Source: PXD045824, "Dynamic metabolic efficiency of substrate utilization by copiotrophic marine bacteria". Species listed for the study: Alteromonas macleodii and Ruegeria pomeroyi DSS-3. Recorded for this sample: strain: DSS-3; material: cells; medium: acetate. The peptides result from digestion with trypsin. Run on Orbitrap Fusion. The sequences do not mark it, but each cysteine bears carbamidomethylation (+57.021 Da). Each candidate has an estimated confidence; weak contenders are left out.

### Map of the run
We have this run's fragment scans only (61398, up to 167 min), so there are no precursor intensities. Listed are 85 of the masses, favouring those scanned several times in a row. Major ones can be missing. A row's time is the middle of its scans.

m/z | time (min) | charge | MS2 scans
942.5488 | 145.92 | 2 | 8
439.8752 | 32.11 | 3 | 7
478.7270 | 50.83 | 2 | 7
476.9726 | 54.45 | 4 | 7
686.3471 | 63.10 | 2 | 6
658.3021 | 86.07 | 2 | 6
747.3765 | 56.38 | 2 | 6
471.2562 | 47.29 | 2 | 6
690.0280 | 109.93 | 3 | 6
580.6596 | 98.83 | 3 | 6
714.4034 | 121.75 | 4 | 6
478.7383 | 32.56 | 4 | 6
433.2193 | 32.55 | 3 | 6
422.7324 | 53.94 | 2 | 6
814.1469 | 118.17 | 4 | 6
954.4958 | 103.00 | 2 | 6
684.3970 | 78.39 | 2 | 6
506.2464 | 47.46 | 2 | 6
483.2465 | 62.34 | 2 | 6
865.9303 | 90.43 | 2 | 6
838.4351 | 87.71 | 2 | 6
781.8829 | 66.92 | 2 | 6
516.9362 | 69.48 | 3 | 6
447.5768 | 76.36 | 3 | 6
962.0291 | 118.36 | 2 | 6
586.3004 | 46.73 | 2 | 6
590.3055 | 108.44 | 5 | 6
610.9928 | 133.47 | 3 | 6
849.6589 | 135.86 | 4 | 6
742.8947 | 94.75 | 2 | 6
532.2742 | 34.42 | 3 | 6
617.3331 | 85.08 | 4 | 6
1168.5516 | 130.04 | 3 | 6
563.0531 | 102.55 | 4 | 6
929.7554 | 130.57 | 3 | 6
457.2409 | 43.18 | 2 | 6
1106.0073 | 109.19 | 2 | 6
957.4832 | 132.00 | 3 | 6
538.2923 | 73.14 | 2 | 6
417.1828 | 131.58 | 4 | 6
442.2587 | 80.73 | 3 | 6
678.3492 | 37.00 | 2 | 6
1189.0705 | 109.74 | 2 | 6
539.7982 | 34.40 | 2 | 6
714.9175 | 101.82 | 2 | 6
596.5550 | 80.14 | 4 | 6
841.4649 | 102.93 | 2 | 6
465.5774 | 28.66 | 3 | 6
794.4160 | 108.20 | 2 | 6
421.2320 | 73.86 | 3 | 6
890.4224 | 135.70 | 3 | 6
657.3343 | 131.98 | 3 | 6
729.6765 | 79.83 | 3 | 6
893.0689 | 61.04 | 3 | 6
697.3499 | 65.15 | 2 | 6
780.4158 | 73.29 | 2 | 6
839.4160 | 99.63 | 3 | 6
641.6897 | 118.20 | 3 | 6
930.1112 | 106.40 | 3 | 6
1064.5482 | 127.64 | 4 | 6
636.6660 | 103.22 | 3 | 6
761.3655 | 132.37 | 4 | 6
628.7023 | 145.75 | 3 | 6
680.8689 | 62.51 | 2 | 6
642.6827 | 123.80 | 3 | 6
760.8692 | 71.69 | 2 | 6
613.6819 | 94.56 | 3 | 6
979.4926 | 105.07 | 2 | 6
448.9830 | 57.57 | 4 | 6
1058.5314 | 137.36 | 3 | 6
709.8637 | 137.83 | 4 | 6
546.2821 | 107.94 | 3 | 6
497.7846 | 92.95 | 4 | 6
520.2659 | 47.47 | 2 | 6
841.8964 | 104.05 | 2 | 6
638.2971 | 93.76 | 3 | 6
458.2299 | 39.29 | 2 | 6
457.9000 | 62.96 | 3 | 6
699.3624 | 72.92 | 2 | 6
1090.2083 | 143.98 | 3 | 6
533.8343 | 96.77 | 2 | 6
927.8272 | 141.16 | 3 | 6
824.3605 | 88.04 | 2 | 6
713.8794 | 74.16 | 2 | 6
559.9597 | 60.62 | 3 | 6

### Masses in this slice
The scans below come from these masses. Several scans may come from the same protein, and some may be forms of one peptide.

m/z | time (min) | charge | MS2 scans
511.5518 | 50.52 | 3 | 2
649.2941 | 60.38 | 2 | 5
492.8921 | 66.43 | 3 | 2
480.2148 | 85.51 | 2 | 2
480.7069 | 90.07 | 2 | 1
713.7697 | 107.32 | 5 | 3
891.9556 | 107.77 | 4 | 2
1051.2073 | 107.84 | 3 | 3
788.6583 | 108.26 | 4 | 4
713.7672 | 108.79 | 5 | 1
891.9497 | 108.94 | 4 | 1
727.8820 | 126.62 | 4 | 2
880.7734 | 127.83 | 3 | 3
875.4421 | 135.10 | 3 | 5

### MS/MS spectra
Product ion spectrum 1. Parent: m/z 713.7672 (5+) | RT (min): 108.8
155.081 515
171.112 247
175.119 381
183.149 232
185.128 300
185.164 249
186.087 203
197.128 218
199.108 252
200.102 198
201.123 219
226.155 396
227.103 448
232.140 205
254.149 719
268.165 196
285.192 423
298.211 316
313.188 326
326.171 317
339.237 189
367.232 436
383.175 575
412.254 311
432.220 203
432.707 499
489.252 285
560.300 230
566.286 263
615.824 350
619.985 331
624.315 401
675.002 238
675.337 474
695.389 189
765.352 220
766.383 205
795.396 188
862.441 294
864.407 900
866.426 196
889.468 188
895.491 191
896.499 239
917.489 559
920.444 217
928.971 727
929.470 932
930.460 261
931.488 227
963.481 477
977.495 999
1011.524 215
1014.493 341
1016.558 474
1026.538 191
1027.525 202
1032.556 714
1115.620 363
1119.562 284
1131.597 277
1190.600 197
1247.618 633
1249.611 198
Potential peptides:
- HGHVNYGVIPGVIYTTPEVANVGATEESLKAEGR	0.90
Protein: Dihydrolipoyl dehydrogenase (lpdA, Q5LXD1)
Peak annotations: 175.119 -> y1; 232.140 -> y2; 254.149 -> y7^3; 268.165 -> internal IPG; 326.171 -> internal PEV; 367.232 -> internal GVIP; 383.175 -> b7^2; 432.220 -> y4; 432.707 -> b8^2; 489.252 -> b9^2; 566.286 -> b11^2; 615.824 -> b12^2; 624.315 -> y12^2; 766.383 -> y15^2; 864.407 -> b8; 889.468 -> y8; 928.971 -> y18^2; 929.470 -> y18^2 13C; 977.495 -> b9; 1119.562 -> y10; 1190.600 -> y11; 1247.618 -> y12

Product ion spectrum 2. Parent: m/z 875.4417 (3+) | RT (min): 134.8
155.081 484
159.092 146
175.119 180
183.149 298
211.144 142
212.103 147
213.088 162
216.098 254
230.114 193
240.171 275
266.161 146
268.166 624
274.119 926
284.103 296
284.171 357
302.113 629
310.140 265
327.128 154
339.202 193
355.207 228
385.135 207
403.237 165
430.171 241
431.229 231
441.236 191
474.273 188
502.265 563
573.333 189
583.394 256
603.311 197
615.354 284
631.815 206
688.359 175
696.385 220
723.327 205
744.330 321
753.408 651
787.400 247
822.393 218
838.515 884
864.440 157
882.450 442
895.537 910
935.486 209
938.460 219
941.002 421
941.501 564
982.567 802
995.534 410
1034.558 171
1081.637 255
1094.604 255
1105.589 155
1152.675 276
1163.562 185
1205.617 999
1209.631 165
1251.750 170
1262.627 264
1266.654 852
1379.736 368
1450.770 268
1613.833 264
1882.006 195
Potential peptides:
- DWQTNVPGIYAIGDVIEGPMLAHK	0.99
Protein: Dihydrolipoyl dehydrogenase (lpdA, Q5LXD1)
Peak annotations: 159.092 -> immonium W; 266.161 -> y2-H2O; 268.166 -> internal PGI; 274.119 -> a2; 284.103 -> b2-H2O; 284.171 -> y2; 302.113 -> b2; 355.207 -> y3; 430.171 -> b3; 431.229 -> internal PGIY; 502.265 -> internal PGIYA; 615.354 -> internal PGIYAI; 696.385 -> y6; 744.330 -> b6; 753.408 -> y7; 864.440 -> y8-H2O; 882.450 -> y8; 941.002 -> y18^2; 941.501 -> y18^2 13C; 995.534 -> y9; 1094.604 -> y10; 1209.631 -> y11; 1266.654 -> y12; 1379.736 -> y13; 1450.770 -> y14; 1613.833 -> y15
Probably mixed in: ETPIPDGDPLQVIVAVSGPSAPVLVR, charge 3, m/z 876.15; its peaks: 175.119 -> y1; 441.236 -> b4; 583.394 -> y5; 838.515 -> y8; 895.537 -> y9; 982.567 -> y10; 1081.637 -> y11; 1152.675 -> y12; 1163.562 -> b11; 1262.627 -> b12

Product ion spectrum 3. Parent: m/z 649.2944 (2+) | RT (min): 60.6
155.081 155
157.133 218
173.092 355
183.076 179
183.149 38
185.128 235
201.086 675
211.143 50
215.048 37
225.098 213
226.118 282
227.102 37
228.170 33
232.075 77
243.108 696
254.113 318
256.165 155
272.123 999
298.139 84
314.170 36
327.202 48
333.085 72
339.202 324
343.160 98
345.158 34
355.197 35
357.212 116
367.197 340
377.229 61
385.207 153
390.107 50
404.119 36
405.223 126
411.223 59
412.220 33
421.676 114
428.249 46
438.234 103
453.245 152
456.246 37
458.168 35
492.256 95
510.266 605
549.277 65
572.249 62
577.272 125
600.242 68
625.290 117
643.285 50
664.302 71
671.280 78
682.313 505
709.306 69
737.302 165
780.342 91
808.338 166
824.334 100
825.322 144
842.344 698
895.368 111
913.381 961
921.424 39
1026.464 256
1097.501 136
Potential peptides:
- EAALACGDGPIHS	0.99
Protein: Dihydrolipoyl dehydrogenase (lpdA, Q5LXD1)
Peak annotations: 155.081 -> internal GP; 157.133 -> internal AL-CO; 173.092 -> a2; 183.076 -> b2-H2O; 183.149 -> internal PI-CO; 185.128 -> internal AL; 201.086 -> b2; 211.143 -> internal PI; 225.098 -> y2-H2O; 232.075 -> internal AC; 243.108 -> y2; 254.113 -> b3-H2O; 256.165 -> internal AAL; 272.123 -> b3; 327.202 -> internal AALA; 333.085 -> internal CGD; 345.158 -> internal LAC; 357.212 -> a4; 367.197 -> b4-H2O; 385.207 -> b4; 390.107 -> internal CGDG; 404.119 -> internal ACGD; 405.223 -> internal GPIH; 421.676 -> y8^2; 428.249 -> a5; 438.234 -> b5-H2O; 453.245 -> y4; 456.246 -> b5; 492.256 -> y5-H2O; 510.266 -> y5; 625.290 -> y6; 664.302 -> y7-H2O; 682.313 -> y7; 824.334 -> y8-H2O; 842.344 -> y8; 895.368 -> y9-H2O; 913.381 -> y9; 1026.464 -> y10; 1097.501 -> y11

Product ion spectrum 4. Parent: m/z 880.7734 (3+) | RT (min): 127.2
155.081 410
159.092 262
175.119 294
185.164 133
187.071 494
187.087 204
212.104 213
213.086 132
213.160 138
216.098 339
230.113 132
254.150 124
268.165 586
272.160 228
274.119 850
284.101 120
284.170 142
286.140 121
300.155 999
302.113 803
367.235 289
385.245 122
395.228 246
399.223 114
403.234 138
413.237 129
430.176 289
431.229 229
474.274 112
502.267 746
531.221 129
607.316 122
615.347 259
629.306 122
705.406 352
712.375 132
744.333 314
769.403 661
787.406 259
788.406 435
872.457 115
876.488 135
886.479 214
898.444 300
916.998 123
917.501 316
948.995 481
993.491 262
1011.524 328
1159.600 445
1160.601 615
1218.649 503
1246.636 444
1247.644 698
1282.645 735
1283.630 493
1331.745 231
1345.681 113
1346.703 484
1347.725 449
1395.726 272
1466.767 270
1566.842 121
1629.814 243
Compared with scan 2, this peptide measures about 16.00 Da heavier. Recurring here: scan 2's b2, b3, b6 and y2. Shifted by that mass: that scan's y6 to 712.375, y7 to 769.403, y8 to 898.444, y9 to 1011.524, y12 to 1282.645.
Potential peptides:
- DWQTNVPGIYAIGDVIEGPM(ox)LAHK	0.99
Protein: Dihydrolipoyl dehydrogenase (lpdA, Q5LXD1)
Peak annotations: 159.092 -> immonium W; 254.150 -> internal VPG; 268.165 -> internal PGI; 274.119 -> a2; 284.101 -> b2-H2O; 284.170 -> y2; 286.140 -> internal IGD; 302.113 -> b2; 367.235 -> internal VPGI; 399.223 -> internal VIEG; 430.176 -> b3; 431.229 -> internal PGIY; 502.267 -> internal PGIYA; 531.221 -> b4; 615.347 -> internal PGIYAI; 705.406 -> y7-CH4SO; 712.375 -> y6; 744.333 -> b6; 769.403 -> y7; 898.444 -> y8; 916.998 -> y18-CH4SO^2; 948.995 -> y18^2; 993.491 -> b9-H2O; 1011.524 -> y9; 1218.649 -> y12-CH4SO; 1282.645 -> y12; 1395.726 -> y13; 1466.767 -> y14; 1629.814 -> b15
Probably mixed in: EGLIVSPADGIVSMIEK, charge 2, m/z 879.47; its peaks: 187.071 -> b2; 300.155 -> b3; 413.237 -> b4; 607.316 -> y5; 876.488 -> y8; 1159.600 -> y11; 1246.636 -> y12

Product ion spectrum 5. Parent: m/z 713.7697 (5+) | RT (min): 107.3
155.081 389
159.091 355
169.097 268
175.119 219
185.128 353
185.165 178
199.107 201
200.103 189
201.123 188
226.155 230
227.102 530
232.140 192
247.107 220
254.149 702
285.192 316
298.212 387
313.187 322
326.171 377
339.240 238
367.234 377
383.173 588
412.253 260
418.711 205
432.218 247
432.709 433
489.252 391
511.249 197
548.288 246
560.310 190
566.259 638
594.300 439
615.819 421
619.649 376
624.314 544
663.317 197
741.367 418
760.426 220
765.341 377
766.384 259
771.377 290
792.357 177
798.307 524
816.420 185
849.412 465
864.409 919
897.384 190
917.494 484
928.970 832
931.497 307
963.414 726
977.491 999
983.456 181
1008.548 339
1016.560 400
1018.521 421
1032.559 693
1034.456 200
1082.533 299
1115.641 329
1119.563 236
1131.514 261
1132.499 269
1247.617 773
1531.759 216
The same precursor as scan 1. Recurring here: scan 1's y2, y4, y7^3, y10, y12, y12^2, y15^2 and y18^2.
Potential peptides:
- HGHVNYGVIPGVIYTTPEVANVGATEESLKAEGR	0.90
Protein: Dihydrolipoyl dehydrogenase (lpdA, Q5LXD1)
Peak annotations: 155.081 -> internal PG; 175.119 -> y1; 199.107 -> internal TP; 201.123 -> internal SL; 227.102 -> internal PE; 232.140 -> y2; 254.149 -> y7^3; 326.171 -> internal PEV; 367.234 -> internal GVIP; 383.173 -> b7^2; 432.218 -> y4; 432.709 -> b8^2; 489.252 -> b9^2; 511.249 -> internal PEVAN; 560.310 -> y5; 615.819 -> b12^2; 619.649 -> y18^3; 624.314 -> y12^2; 741.367 -> y21^3; 760.426 -> y7; 765.341 -> b7; 766.384 -> y15^2; 864.409 -> b8; 928.970 -> y18^2; 977.491 -> b9; 1018.521 -> y9; 1119.563 -> y10; 1247.617 -> y12; 1531.759 -> y15

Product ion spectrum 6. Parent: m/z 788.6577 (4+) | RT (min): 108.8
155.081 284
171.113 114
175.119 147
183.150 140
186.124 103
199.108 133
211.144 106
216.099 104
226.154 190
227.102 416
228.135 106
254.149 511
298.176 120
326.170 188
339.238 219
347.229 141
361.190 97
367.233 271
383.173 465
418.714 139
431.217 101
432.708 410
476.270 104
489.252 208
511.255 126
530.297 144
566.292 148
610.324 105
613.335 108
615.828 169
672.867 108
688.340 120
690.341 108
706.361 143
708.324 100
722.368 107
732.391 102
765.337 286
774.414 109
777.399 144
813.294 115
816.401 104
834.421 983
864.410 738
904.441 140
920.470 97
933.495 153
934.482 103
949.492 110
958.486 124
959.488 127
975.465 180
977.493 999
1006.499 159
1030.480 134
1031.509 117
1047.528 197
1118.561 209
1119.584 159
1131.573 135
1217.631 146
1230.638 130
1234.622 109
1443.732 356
Against scan 1, this peptide measures about 413.20 Da lighter. The peaks in common include scan 1's b7^2, b8, b8^2, b9, b9^2, b11^2 and b12^2. Moved by the same mass, divided by the ion's charge: that scan's y8 to 476.270 (y4 here), y10 to 706.361 (y6 here), y11 to 777.399 (y7 here), y12 to 834.421 (y8 here), y18^2 to 722.368 (y14^2 here).
Potential peptides:
- HGHVNYGVIPGVIYTTPEVANVGATEESLK	0.99
Protein: Dihydrolipoyl dehydrogenase (lpdA, Q5LXD1)
Peak annotations: 155.081 -> internal PG; 171.113 -> internal VA; 183.150 -> internal IP-CO; 199.108 -> internal TP; 211.144 -> internal IP; 227.102 -> internal PE; 228.135 -> internal VGA; 254.149 -> internal PGV; 326.170 -> internal PEV; 347.229 -> y3; 367.233 -> internal GVIP; 383.173 -> b7^2; 431.217 -> b4; 432.708 -> b8^2; 476.270 -> y4; 489.252 -> b9^2; 530.297 -> internal PGVIY; 566.292 -> b11^2; 610.324 -> internal PEVANV; 615.828 -> b12^2; 688.340 -> y6-H2O; 706.361 -> y6; 708.324 -> b6; 722.368 -> y14^2; 765.337 -> b7; 777.399 -> y7; 816.401 -> y8-H2O; 834.421 -> y8; 864.410 -> b8; 933.495 -> y9; 959.488 -> b9-H2O; 977.493 -> b9; 1047.528 -> y10; 1118.561 -> y11; 1131.573 -> b11; 1217.631 -> y12; 1230.638 -> b12; 1443.732 -> y14

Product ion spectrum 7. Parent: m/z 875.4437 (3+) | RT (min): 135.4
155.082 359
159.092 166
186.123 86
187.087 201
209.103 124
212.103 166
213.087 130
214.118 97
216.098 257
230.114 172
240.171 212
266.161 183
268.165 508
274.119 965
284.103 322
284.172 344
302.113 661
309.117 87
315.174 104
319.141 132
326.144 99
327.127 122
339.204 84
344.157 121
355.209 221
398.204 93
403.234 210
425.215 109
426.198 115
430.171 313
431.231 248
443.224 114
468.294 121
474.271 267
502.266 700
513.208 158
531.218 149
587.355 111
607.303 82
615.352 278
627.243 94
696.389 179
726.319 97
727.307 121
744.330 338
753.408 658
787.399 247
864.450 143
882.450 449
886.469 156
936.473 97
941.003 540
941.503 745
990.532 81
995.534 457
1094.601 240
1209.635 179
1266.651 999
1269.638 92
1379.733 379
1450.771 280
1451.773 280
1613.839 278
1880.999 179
Same precursor as scan 2. Recurring here: scan 2's y9, y10, y11, y12, y13, y14, y15 and y18^2.
Potential peptides:
- DWQTNVPGIYAIGDVIEGPMLAHK	0.99
Protein: Dihydrolipoyl dehydrogenase (lpdA, Q5LXD1)
Peak annotations: 155.082 -> internal PG; 159.092 -> immonium W; 186.123 -> internal NV-CO; 209.103 -> internal AH; 212.103 -> internal QT-H2O; 214.118 -> internal NV; 216.098 -> internal TN; 230.114 -> internal QT; 266.161 -> y2-H2O; 268.165 -> internal PGI; 274.119 -> a2; 284.103 -> b2-H2O; 284.172 -> y2; 302.113 -> b2; 326.144 -> internal QTN-H2O; 344.157 -> internal QTN; 355.209 -> y3; 430.171 -> b3; 431.231 -> internal PGIY; 443.224 -> internal QTNV; 468.294 -> y4; 502.266 -> internal PGIYA; 513.208 -> b4-H2O; 531.218 -> b4; 615.352 -> internal PGIYAI; 696.389 -> y6; 726.319 -> b6-H2O; 727.307 -> b6-NH3; 744.330 -> b6; 753.408 -> y7; 882.450 -> y8; 941.003 -> y18^2; 941.503 -> y18^2 13C; 990.532 -> y19^2; 995.534 -> y9; 1094.601 -> y10; 1209.635 -> y11; 1266.651 -> y12; 1379.733 -> y13; 1450.771 -> y14; 1451.773 -> y14 13C; 1613.839 -> y15; 1880.999 -> y18

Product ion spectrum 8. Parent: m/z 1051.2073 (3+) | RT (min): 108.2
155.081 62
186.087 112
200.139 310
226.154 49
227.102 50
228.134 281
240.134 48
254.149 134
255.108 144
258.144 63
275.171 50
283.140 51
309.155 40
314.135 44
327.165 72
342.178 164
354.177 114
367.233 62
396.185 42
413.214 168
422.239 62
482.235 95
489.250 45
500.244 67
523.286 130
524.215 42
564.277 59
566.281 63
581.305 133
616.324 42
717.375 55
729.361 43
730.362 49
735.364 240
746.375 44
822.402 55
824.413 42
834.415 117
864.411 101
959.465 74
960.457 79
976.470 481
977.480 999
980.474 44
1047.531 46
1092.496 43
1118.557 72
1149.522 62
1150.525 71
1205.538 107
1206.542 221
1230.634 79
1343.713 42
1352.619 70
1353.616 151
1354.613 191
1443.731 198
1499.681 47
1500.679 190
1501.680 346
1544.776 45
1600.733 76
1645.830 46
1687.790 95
The same neutral mass as scan 6, at another charge. Recurring here: scan 6's b9, b9^2, b11^2, b12, y8, y10, y11 and y14.
Potential peptides:
- HGHVNYGVIPGVIYTTPEVANVGATEESLK	0.90
Protein: Dihydrolipoyl dehydrogenase (lpdA, Q5LXD1)
Peak annotations: 228.134 -> internal VGA; 254.149 -> internal PGV; 314.135 -> b3-H2O; 342.178 -> internal ANVG; 367.233 -> internal GVIP; 489.250 -> b9^2; 566.281 -> b11^2; 834.415 -> y8; 864.411 -> b8; 959.465 -> b18-NH3^2; 960.457 -> b9-NH3; 977.480 -> b9; 1047.531 -> y10; 1118.557 -> y11; 1230.634 -> b12; 1343.713 -> b13; 1443.731 -> y14; 1544.776 -> y15; 1645.830 -> y16

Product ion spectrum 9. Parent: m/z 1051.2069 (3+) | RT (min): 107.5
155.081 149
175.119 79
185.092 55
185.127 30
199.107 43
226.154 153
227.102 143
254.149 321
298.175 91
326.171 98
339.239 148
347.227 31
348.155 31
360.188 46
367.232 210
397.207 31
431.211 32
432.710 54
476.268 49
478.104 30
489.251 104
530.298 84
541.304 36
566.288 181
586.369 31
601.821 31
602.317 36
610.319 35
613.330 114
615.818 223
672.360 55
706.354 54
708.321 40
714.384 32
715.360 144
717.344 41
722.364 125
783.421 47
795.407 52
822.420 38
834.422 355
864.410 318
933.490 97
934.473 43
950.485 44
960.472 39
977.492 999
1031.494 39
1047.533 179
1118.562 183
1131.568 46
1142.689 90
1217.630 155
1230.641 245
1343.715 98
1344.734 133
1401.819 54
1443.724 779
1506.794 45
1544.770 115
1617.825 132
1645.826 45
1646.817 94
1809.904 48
Same precursor as scan 8. The peaks in common include that scan's b12, b13, y8, y10, y11, y14, y15 and y16.
Potential peptides:
- HGHVNYGVIPGVIYTTPEVANVGATEESLK	0.99
Protein: Dihydrolipoyl dehydrogenase (lpdA, Q5LXD1)
Peak annotations: 155.081 -> internal PG; 199.107 -> internal TP; 227.102 -> internal PE; 254.149 -> internal PGV; 326.171 -> internal PEV; 347.227 -> y3; 367.232 -> internal GVIP; 397.207 -> internal PEVA; 431.211 -> b4; 432.710 -> b8^2; 476.268 -> y4; 489.251 -> b9^2; 530.298 -> internal PGVIY; 566.288 -> b11^2; 610.319 -> internal PEVANV; 615.818 -> b12^2; 672.360 -> b13^2; 706.354 -> y6; 708.321 -> b6; 722.364 -> y14^2; 795.407 -> b15-H2O^2; 834.422 -> y8; 864.410 -> b8; 933.490 -> y9; 960.472 -> b9-NH3; 977.492 -> b9; 1047.533 -> y10; 1118.562 -> y11; 1131.568 -> b11; 1217.630 -> y12; 1230.641 -> b12; 1343.715 -> b13; 1443.724 -> y14; 1506.794 -> b14; 1544.770 -> y15; 1645.826 -> y16

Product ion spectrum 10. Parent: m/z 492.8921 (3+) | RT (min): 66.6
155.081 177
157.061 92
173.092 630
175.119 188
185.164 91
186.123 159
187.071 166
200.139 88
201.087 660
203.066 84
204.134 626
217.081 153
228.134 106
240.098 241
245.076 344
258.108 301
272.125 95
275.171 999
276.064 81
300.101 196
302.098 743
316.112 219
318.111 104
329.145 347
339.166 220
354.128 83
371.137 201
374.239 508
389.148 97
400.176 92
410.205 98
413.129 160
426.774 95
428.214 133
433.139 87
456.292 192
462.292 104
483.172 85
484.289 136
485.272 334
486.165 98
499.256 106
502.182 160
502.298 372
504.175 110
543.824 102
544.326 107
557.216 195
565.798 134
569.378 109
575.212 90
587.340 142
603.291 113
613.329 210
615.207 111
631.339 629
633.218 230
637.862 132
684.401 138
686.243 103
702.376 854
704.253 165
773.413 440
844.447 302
Potential peptides:
- AEDEGMAAAEQVAGK	0.99
Protein: Dihydrolipoyl dehydrogenase (lpdA, Q5LXD1)
Peak annotations: 173.092 -> a2; 186.123 -> y2-H2O; 187.071 -> internal EG; 200.139 -> internal QV-CO; 201.087 -> b2; 204.134 -> y2; 217.081 -> internal ED-CO; 228.134 -> internal QV; 240.098 -> internal EQ-H2O; 245.076 -> internal ED; 258.108 -> internal EQ; 272.125 -> internal AAE; 275.171 -> y3; 300.101 -> internal EGM-H2O; 302.098 -> internal DEG; 316.112 -> b3; 318.111 -> internal EGM; 329.145 -> internal AEQ; 374.239 -> y4; 389.148 -> internal EGMA; 428.214 -> internal AEQV; 433.139 -> internal DEGM; 485.272 -> y5-NH3; 502.182 -> b5; 502.298 -> y5; 613.329 -> y6-H2O; 615.207 -> b6-H2O; 631.339 -> y6; 633.218 -> b6; 686.243 -> b7-H2O; 702.376 -> y7; 704.253 -> b7; 773.413 -> y8; 844.447 -> y9

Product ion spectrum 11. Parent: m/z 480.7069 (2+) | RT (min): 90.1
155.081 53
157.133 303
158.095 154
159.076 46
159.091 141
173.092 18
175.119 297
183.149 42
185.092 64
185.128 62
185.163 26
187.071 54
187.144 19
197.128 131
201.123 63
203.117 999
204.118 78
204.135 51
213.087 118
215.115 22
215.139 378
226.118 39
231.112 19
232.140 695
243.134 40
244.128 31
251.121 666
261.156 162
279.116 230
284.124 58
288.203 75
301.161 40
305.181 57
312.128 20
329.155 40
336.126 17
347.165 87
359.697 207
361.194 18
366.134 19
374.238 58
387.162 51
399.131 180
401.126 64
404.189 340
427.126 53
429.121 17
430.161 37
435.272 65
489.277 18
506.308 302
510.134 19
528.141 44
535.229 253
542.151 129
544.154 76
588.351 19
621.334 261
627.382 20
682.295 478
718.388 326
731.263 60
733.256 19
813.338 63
Potential peptides:
- FMFMGN(deam)GR	0.99
Protein: Dihydrolipoyl dehydrogenase (lpdA, Q5LXD1)
Peak annotations: 158.095 -> y1-NH3; 175.119 -> y1; 215.115 -> y2-NH3; 232.140 -> y2; 251.121 -> a2; 279.116 -> b2; 329.155 -> y3-H2O; 347.165 -> y3; 387.162 -> y4-NH3; 404.189 -> y4; 535.229 -> y5; 682.295 -> y6; 813.338 -> y7

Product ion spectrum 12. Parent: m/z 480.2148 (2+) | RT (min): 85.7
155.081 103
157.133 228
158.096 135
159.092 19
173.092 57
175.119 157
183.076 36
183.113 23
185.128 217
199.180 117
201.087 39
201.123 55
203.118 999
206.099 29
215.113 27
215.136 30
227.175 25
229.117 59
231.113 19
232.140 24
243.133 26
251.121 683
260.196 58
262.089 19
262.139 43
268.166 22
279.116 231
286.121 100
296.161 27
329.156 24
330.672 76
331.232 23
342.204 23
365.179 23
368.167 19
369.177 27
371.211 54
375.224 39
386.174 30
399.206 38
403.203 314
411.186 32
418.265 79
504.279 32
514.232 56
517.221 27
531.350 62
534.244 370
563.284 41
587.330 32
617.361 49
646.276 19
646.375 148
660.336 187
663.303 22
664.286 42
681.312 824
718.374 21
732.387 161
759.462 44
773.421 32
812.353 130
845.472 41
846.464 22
Compared with scan 11, the neutral mass is about 0.98 Da lighter. The peaks in common include scan 11's b2, y1 and y2. Shifted by that mass: scan 11's y4 to 403.203, y5 to 534.244, y6 to 681.312, y7 to 812.353.
Potential peptides:
- FMFMGNGR	0.99
Protein: Dihydrolipoyl dehydrogenase (lpdA, Q5LXD1)
Peak annotations: 175.119 -> y1; 215.113 -> y2-NH3; 232.140 -> y2; 251.121 -> a2; 279.116 -> b2; 329.156 -> y3-NH3; 386.174 -> y4-NH3; 403.203 -> y4; 517.221 -> y5-NH3; 534.244 -> y5; 664.286 -> y6-NH3; 681.312 -> y6; 812.353 -> y7
Probably mixed in: EALDLSALK, charge 2, m/z 480.27; its peaks: 201.087 -> b2; 260.196 -> y2; 331.232 -> y3; 418.265 -> y4; 531.350 -> y5; 646.375 -> y6; 759.462 -> y7

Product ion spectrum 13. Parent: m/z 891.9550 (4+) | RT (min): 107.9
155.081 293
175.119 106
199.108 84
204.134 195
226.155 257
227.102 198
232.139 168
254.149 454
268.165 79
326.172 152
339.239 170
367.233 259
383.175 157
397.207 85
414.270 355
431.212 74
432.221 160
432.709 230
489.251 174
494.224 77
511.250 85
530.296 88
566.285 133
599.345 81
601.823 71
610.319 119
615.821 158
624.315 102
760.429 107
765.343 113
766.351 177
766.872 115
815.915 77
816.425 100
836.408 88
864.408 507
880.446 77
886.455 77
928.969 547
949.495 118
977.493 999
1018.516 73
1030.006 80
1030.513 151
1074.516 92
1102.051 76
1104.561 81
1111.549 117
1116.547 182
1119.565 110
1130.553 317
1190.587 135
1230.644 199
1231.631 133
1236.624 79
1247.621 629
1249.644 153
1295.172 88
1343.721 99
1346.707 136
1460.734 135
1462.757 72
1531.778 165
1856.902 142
Same neutral mass as scan 1, in a different charge state. Shared peaks include that scan's y2, y4, y7^3, y10, y11, y12, y12^2 and y18^2.
Potential peptides:
- HGHVNYGVIPGVIYTTPEVANVGATEESLKAEGR	0.99
Protein: Dihydrolipoyl dehydrogenase (lpdA, Q5LXD1)
Peak annotations: 155.081 -> internal PG; 175.119 -> y1; 199.108 -> internal TP; 227.102 -> internal PE; 232.139 -> y2; 254.149 -> y7^3; 268.165 -> internal IPG; 326.172 -> internal PEV; 367.233 -> internal GVIP; 383.175 -> b7^2; 397.207 -> internal PEVA; 431.212 -> b4; 432.221 -> y4; 432.709 -> b8^2; 489.251 -> b9^2; 511.250 -> internal PEVAN; 530.296 -> internal PGVIY; 566.285 -> b11^2; 610.319 -> internal PEVANV; 615.821 -> b12^2; 624.315 -> y12^2; 760.429 -> y7; 765.343 -> b7; 815.915 -> y16^2; 864.408 -> b8; 880.446 -> y17^2; 928.969 -> y18^2; 949.495 -> a9; 977.493 -> b9; 1018.516 -> y9; 1030.006 -> y20^2; 1030.513 -> y20^2 13C; 1111.549 -> y21^2; 1119.565 -> y10; 1190.587 -> y11; 1230.644 -> b12; 1247.621 -> y12; 1343.721 -> b13; 1460.734 -> y14; 1531.778 -> y15

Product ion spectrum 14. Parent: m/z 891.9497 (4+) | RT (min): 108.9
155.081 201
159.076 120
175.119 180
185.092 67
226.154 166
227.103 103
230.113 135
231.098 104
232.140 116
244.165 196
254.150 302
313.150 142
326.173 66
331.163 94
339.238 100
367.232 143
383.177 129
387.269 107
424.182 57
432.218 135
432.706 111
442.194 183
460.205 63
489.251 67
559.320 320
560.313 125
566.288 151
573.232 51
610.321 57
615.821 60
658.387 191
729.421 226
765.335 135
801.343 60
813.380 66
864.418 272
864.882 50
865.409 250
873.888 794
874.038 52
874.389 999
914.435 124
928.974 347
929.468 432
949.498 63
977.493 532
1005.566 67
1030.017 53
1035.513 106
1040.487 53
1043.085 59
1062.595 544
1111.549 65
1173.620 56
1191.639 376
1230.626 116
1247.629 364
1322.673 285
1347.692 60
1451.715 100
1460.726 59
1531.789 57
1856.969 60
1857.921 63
Same precursor as scan 13. The peaks in common include scan 13's y4, y7^3, y12, y14, y15, y18^2, y20^2 and y21^2.
Potential peptides:
- HGHVNYGVIPGVIYTTPEVANVGATEESLKAEGR	0.90
Protein: Dihydrolipoyl dehydrogenase (lpdA, Q5LXD1)
Peak annotations: 175.119 -> y1; 230.113 -> internal GAT; 232.140 -> y2; 254.150 -> y7^3; 326.173 -> internal PEV; 367.232 -> internal GVIP; 383.177 -> b7^2; 432.218 -> y4; 432.706 -> b8^2; 489.251 -> b9^2; 560.313 -> y5; 566.288 -> b11^2; 610.321 -> internal PEVANV; 615.821 -> b12^2; 765.335 -> b7; 864.418 -> b8; 928.974 -> y18^2; 929.468 -> y18^2 13C; 949.498 -> a9; 977.493 -> b9; 1030.017 -> y20^2; 1111.549 -> y21^2; 1230.626 -> b12; 1247.629 -> y12; 1460.726 -> y14; 1531.789 -> y15; 1856.969 -> y18

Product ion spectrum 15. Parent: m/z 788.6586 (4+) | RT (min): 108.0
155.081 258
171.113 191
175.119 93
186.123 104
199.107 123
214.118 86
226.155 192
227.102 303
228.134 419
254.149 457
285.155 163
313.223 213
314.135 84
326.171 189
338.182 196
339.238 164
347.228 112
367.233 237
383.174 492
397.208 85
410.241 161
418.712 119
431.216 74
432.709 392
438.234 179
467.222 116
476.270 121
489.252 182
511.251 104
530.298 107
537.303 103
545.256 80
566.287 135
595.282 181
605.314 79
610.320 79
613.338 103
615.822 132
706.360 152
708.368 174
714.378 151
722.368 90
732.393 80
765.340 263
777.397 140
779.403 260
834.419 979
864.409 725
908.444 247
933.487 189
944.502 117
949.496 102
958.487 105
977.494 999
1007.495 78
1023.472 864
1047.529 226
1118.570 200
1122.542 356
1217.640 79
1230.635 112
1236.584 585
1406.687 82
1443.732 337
The same precursor as scan 6. The peaks in common include scan 6's y7, y8, y9, y10, y11, y12, y14 and y14^2.
Potential peptides:
- HGHVNYGVIPGVIYTTPEVANVGATEESLK	0.99
Protein: Dihydrolipoyl dehydrogenase (lpdA, Q5LXD1)
Peak annotations: 155.081 -> internal PG; 171.113 -> internal VA; 186.123 -> internal VN-CO; 199.107 -> internal TP; 214.118 -> internal VN; 227.102 -> internal PE; 228.134 -> internal VGA; 254.149 -> internal PGV; 285.155 -> internal VAN; 314.135 -> b3-H2O; 326.171 -> internal PEV; 347.228 -> y3; 367.233 -> internal GVIP; 383.174 -> b7^2; 397.208 -> internal PEVA; 431.216 -> b4; 432.709 -> b8^2; 476.270 -> y4; 489.252 -> b9^2; 511.251 -> internal PEVAN; 530.298 -> internal PGVIY; 545.256 -> b5; 566.287 -> b11^2; 605.314 -> y5; 610.320 -> internal PEVANV; 615.822 -> b12^2; 706.360 -> y6; 722.368 -> y14^2; 765.340 -> b7; 777.397 -> y7; 834.419 -> y8; 864.409 -> b8; 933.487 -> y9; 949.496 -> a9; 977.494 -> b9; 1047.529 -> y10; 1118.570 -> y11; 1217.640 -> y12; 1230.635 -> b12; 1443.732 -> y14

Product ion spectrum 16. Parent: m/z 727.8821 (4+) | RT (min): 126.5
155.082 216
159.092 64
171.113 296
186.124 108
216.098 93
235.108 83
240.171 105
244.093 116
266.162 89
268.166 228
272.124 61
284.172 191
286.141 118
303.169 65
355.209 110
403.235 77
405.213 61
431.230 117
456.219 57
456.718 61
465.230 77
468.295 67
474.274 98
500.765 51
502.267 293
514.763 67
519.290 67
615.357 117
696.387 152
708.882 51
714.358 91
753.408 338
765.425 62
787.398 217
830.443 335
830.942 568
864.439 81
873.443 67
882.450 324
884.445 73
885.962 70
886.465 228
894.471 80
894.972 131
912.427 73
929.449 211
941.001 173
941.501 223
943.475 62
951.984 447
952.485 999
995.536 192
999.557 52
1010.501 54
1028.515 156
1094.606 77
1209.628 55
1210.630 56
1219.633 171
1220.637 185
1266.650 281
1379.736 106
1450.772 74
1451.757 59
Relative to scan 7, this peptide measures about 284.19 Da heavier. Recurring here: that scan's y8, y9, y10, y11, y12, y13, y14 and y18^2. Moved by the same mass: scan 7's b3 to 714.358 (b6 here), b6 to 1028.515 (b9 here).
Potential peptides:
- VGKDWQTNVPGIYAIGDVIEGPMLAHK	0.99
Protein: Dihydrolipoyl dehydrogenase (lpdA, Q5LXD1)
Peak annotations: 159.092 -> immonium W; 266.162 -> y2-H2O; 268.166 -> b3-NH3; 272.124 -> internal GDV; 284.172 -> y2; 286.141 -> internal IGD; 355.209 -> y3; 405.213 -> internal GIYA; 431.230 -> internal PGIY; 456.219 -> b8-H2O^2; 456.718 -> b8-NH3^2; 465.230 -> b8^2; 468.295 -> y4; 502.267 -> internal PGIYA; 514.763 -> b9^2; 696.387 -> y6; 714.358 -> b6; 753.408 -> y7; 864.439 -> y8-H2O; 882.450 -> y8; 912.427 -> b8-NH3; 929.449 -> b8; 941.001 -> y18^2; 941.501 -> y18^2 13C; 995.536 -> y9; 1010.501 -> b9-H2O; 1028.515 -> b9; 1094.606 -> y10; 1209.628 -> y11; 1210.630 -> y11 13C; 1266.650 -> y12; 1379.736 -> y13; 1450.772 -> y14

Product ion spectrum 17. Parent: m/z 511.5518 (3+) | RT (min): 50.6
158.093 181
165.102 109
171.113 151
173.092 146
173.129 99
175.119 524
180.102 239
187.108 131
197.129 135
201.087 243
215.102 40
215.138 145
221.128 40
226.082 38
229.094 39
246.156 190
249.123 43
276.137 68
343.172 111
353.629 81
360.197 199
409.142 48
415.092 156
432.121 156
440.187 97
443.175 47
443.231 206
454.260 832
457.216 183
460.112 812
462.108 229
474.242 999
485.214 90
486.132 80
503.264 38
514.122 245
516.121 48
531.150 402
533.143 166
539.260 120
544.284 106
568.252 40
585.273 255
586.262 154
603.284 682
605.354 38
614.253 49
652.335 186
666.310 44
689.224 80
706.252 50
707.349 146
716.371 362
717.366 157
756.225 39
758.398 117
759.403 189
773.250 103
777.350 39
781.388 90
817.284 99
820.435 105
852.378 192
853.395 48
Potential peptides: none found

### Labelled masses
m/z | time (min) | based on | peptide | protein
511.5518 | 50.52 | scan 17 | unassigned | -
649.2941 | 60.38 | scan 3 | EAALACGDGPIHS | lpdA
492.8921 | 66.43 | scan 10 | AEDEGMAAAEQVAGK | lpdA
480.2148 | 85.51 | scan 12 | FMFMGNGR | lpdA
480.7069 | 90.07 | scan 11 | FMFMGN(deam)GR | lpdA
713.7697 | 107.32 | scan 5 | HGHVNYGVIPGVIYTTPEVANVGATEESLKAEGR | lpdA
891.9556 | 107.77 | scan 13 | HGHVNYGVIPGVIYTTPEVANVGATEESLKAEGR | lpdA
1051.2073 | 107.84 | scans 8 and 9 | HGHVNYGVIPGVIYTTPEVANVGATEESLK | lpdA
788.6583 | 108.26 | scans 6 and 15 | HGHVNYGVIPGVIYTTPEVANVGATEESLK | lpdA
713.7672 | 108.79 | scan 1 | HGHVNYGVIPGVIYTTPEVANVGATEESLKAEGR | lpdA
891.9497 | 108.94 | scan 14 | HGHVNYGVIPGVIYTTPEVANVGATEESLKAEGR | lpdA
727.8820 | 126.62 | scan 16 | VGKDWQTNVPGIYAIGDVIEGPMLAHK | lpdA
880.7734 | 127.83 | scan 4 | DWQTNVPGIYAIGDVIEGPM(ox)LAHK | lpdA
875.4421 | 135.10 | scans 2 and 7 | DWQTNVPGIYAIGDVIEGPMLAHK | lpdA

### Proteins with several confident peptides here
- Scans 1, 2, 3, 4, 5, 6, 7, 8, 9, 10, 11, 12, 13, 14, 15 and 16: 7 peptides of Dihydrolipoyl dehydrogenase (lpdA, Q5LXD1). These scans cover residues 293-368, 375-382 and 450-462 of its 462 residues.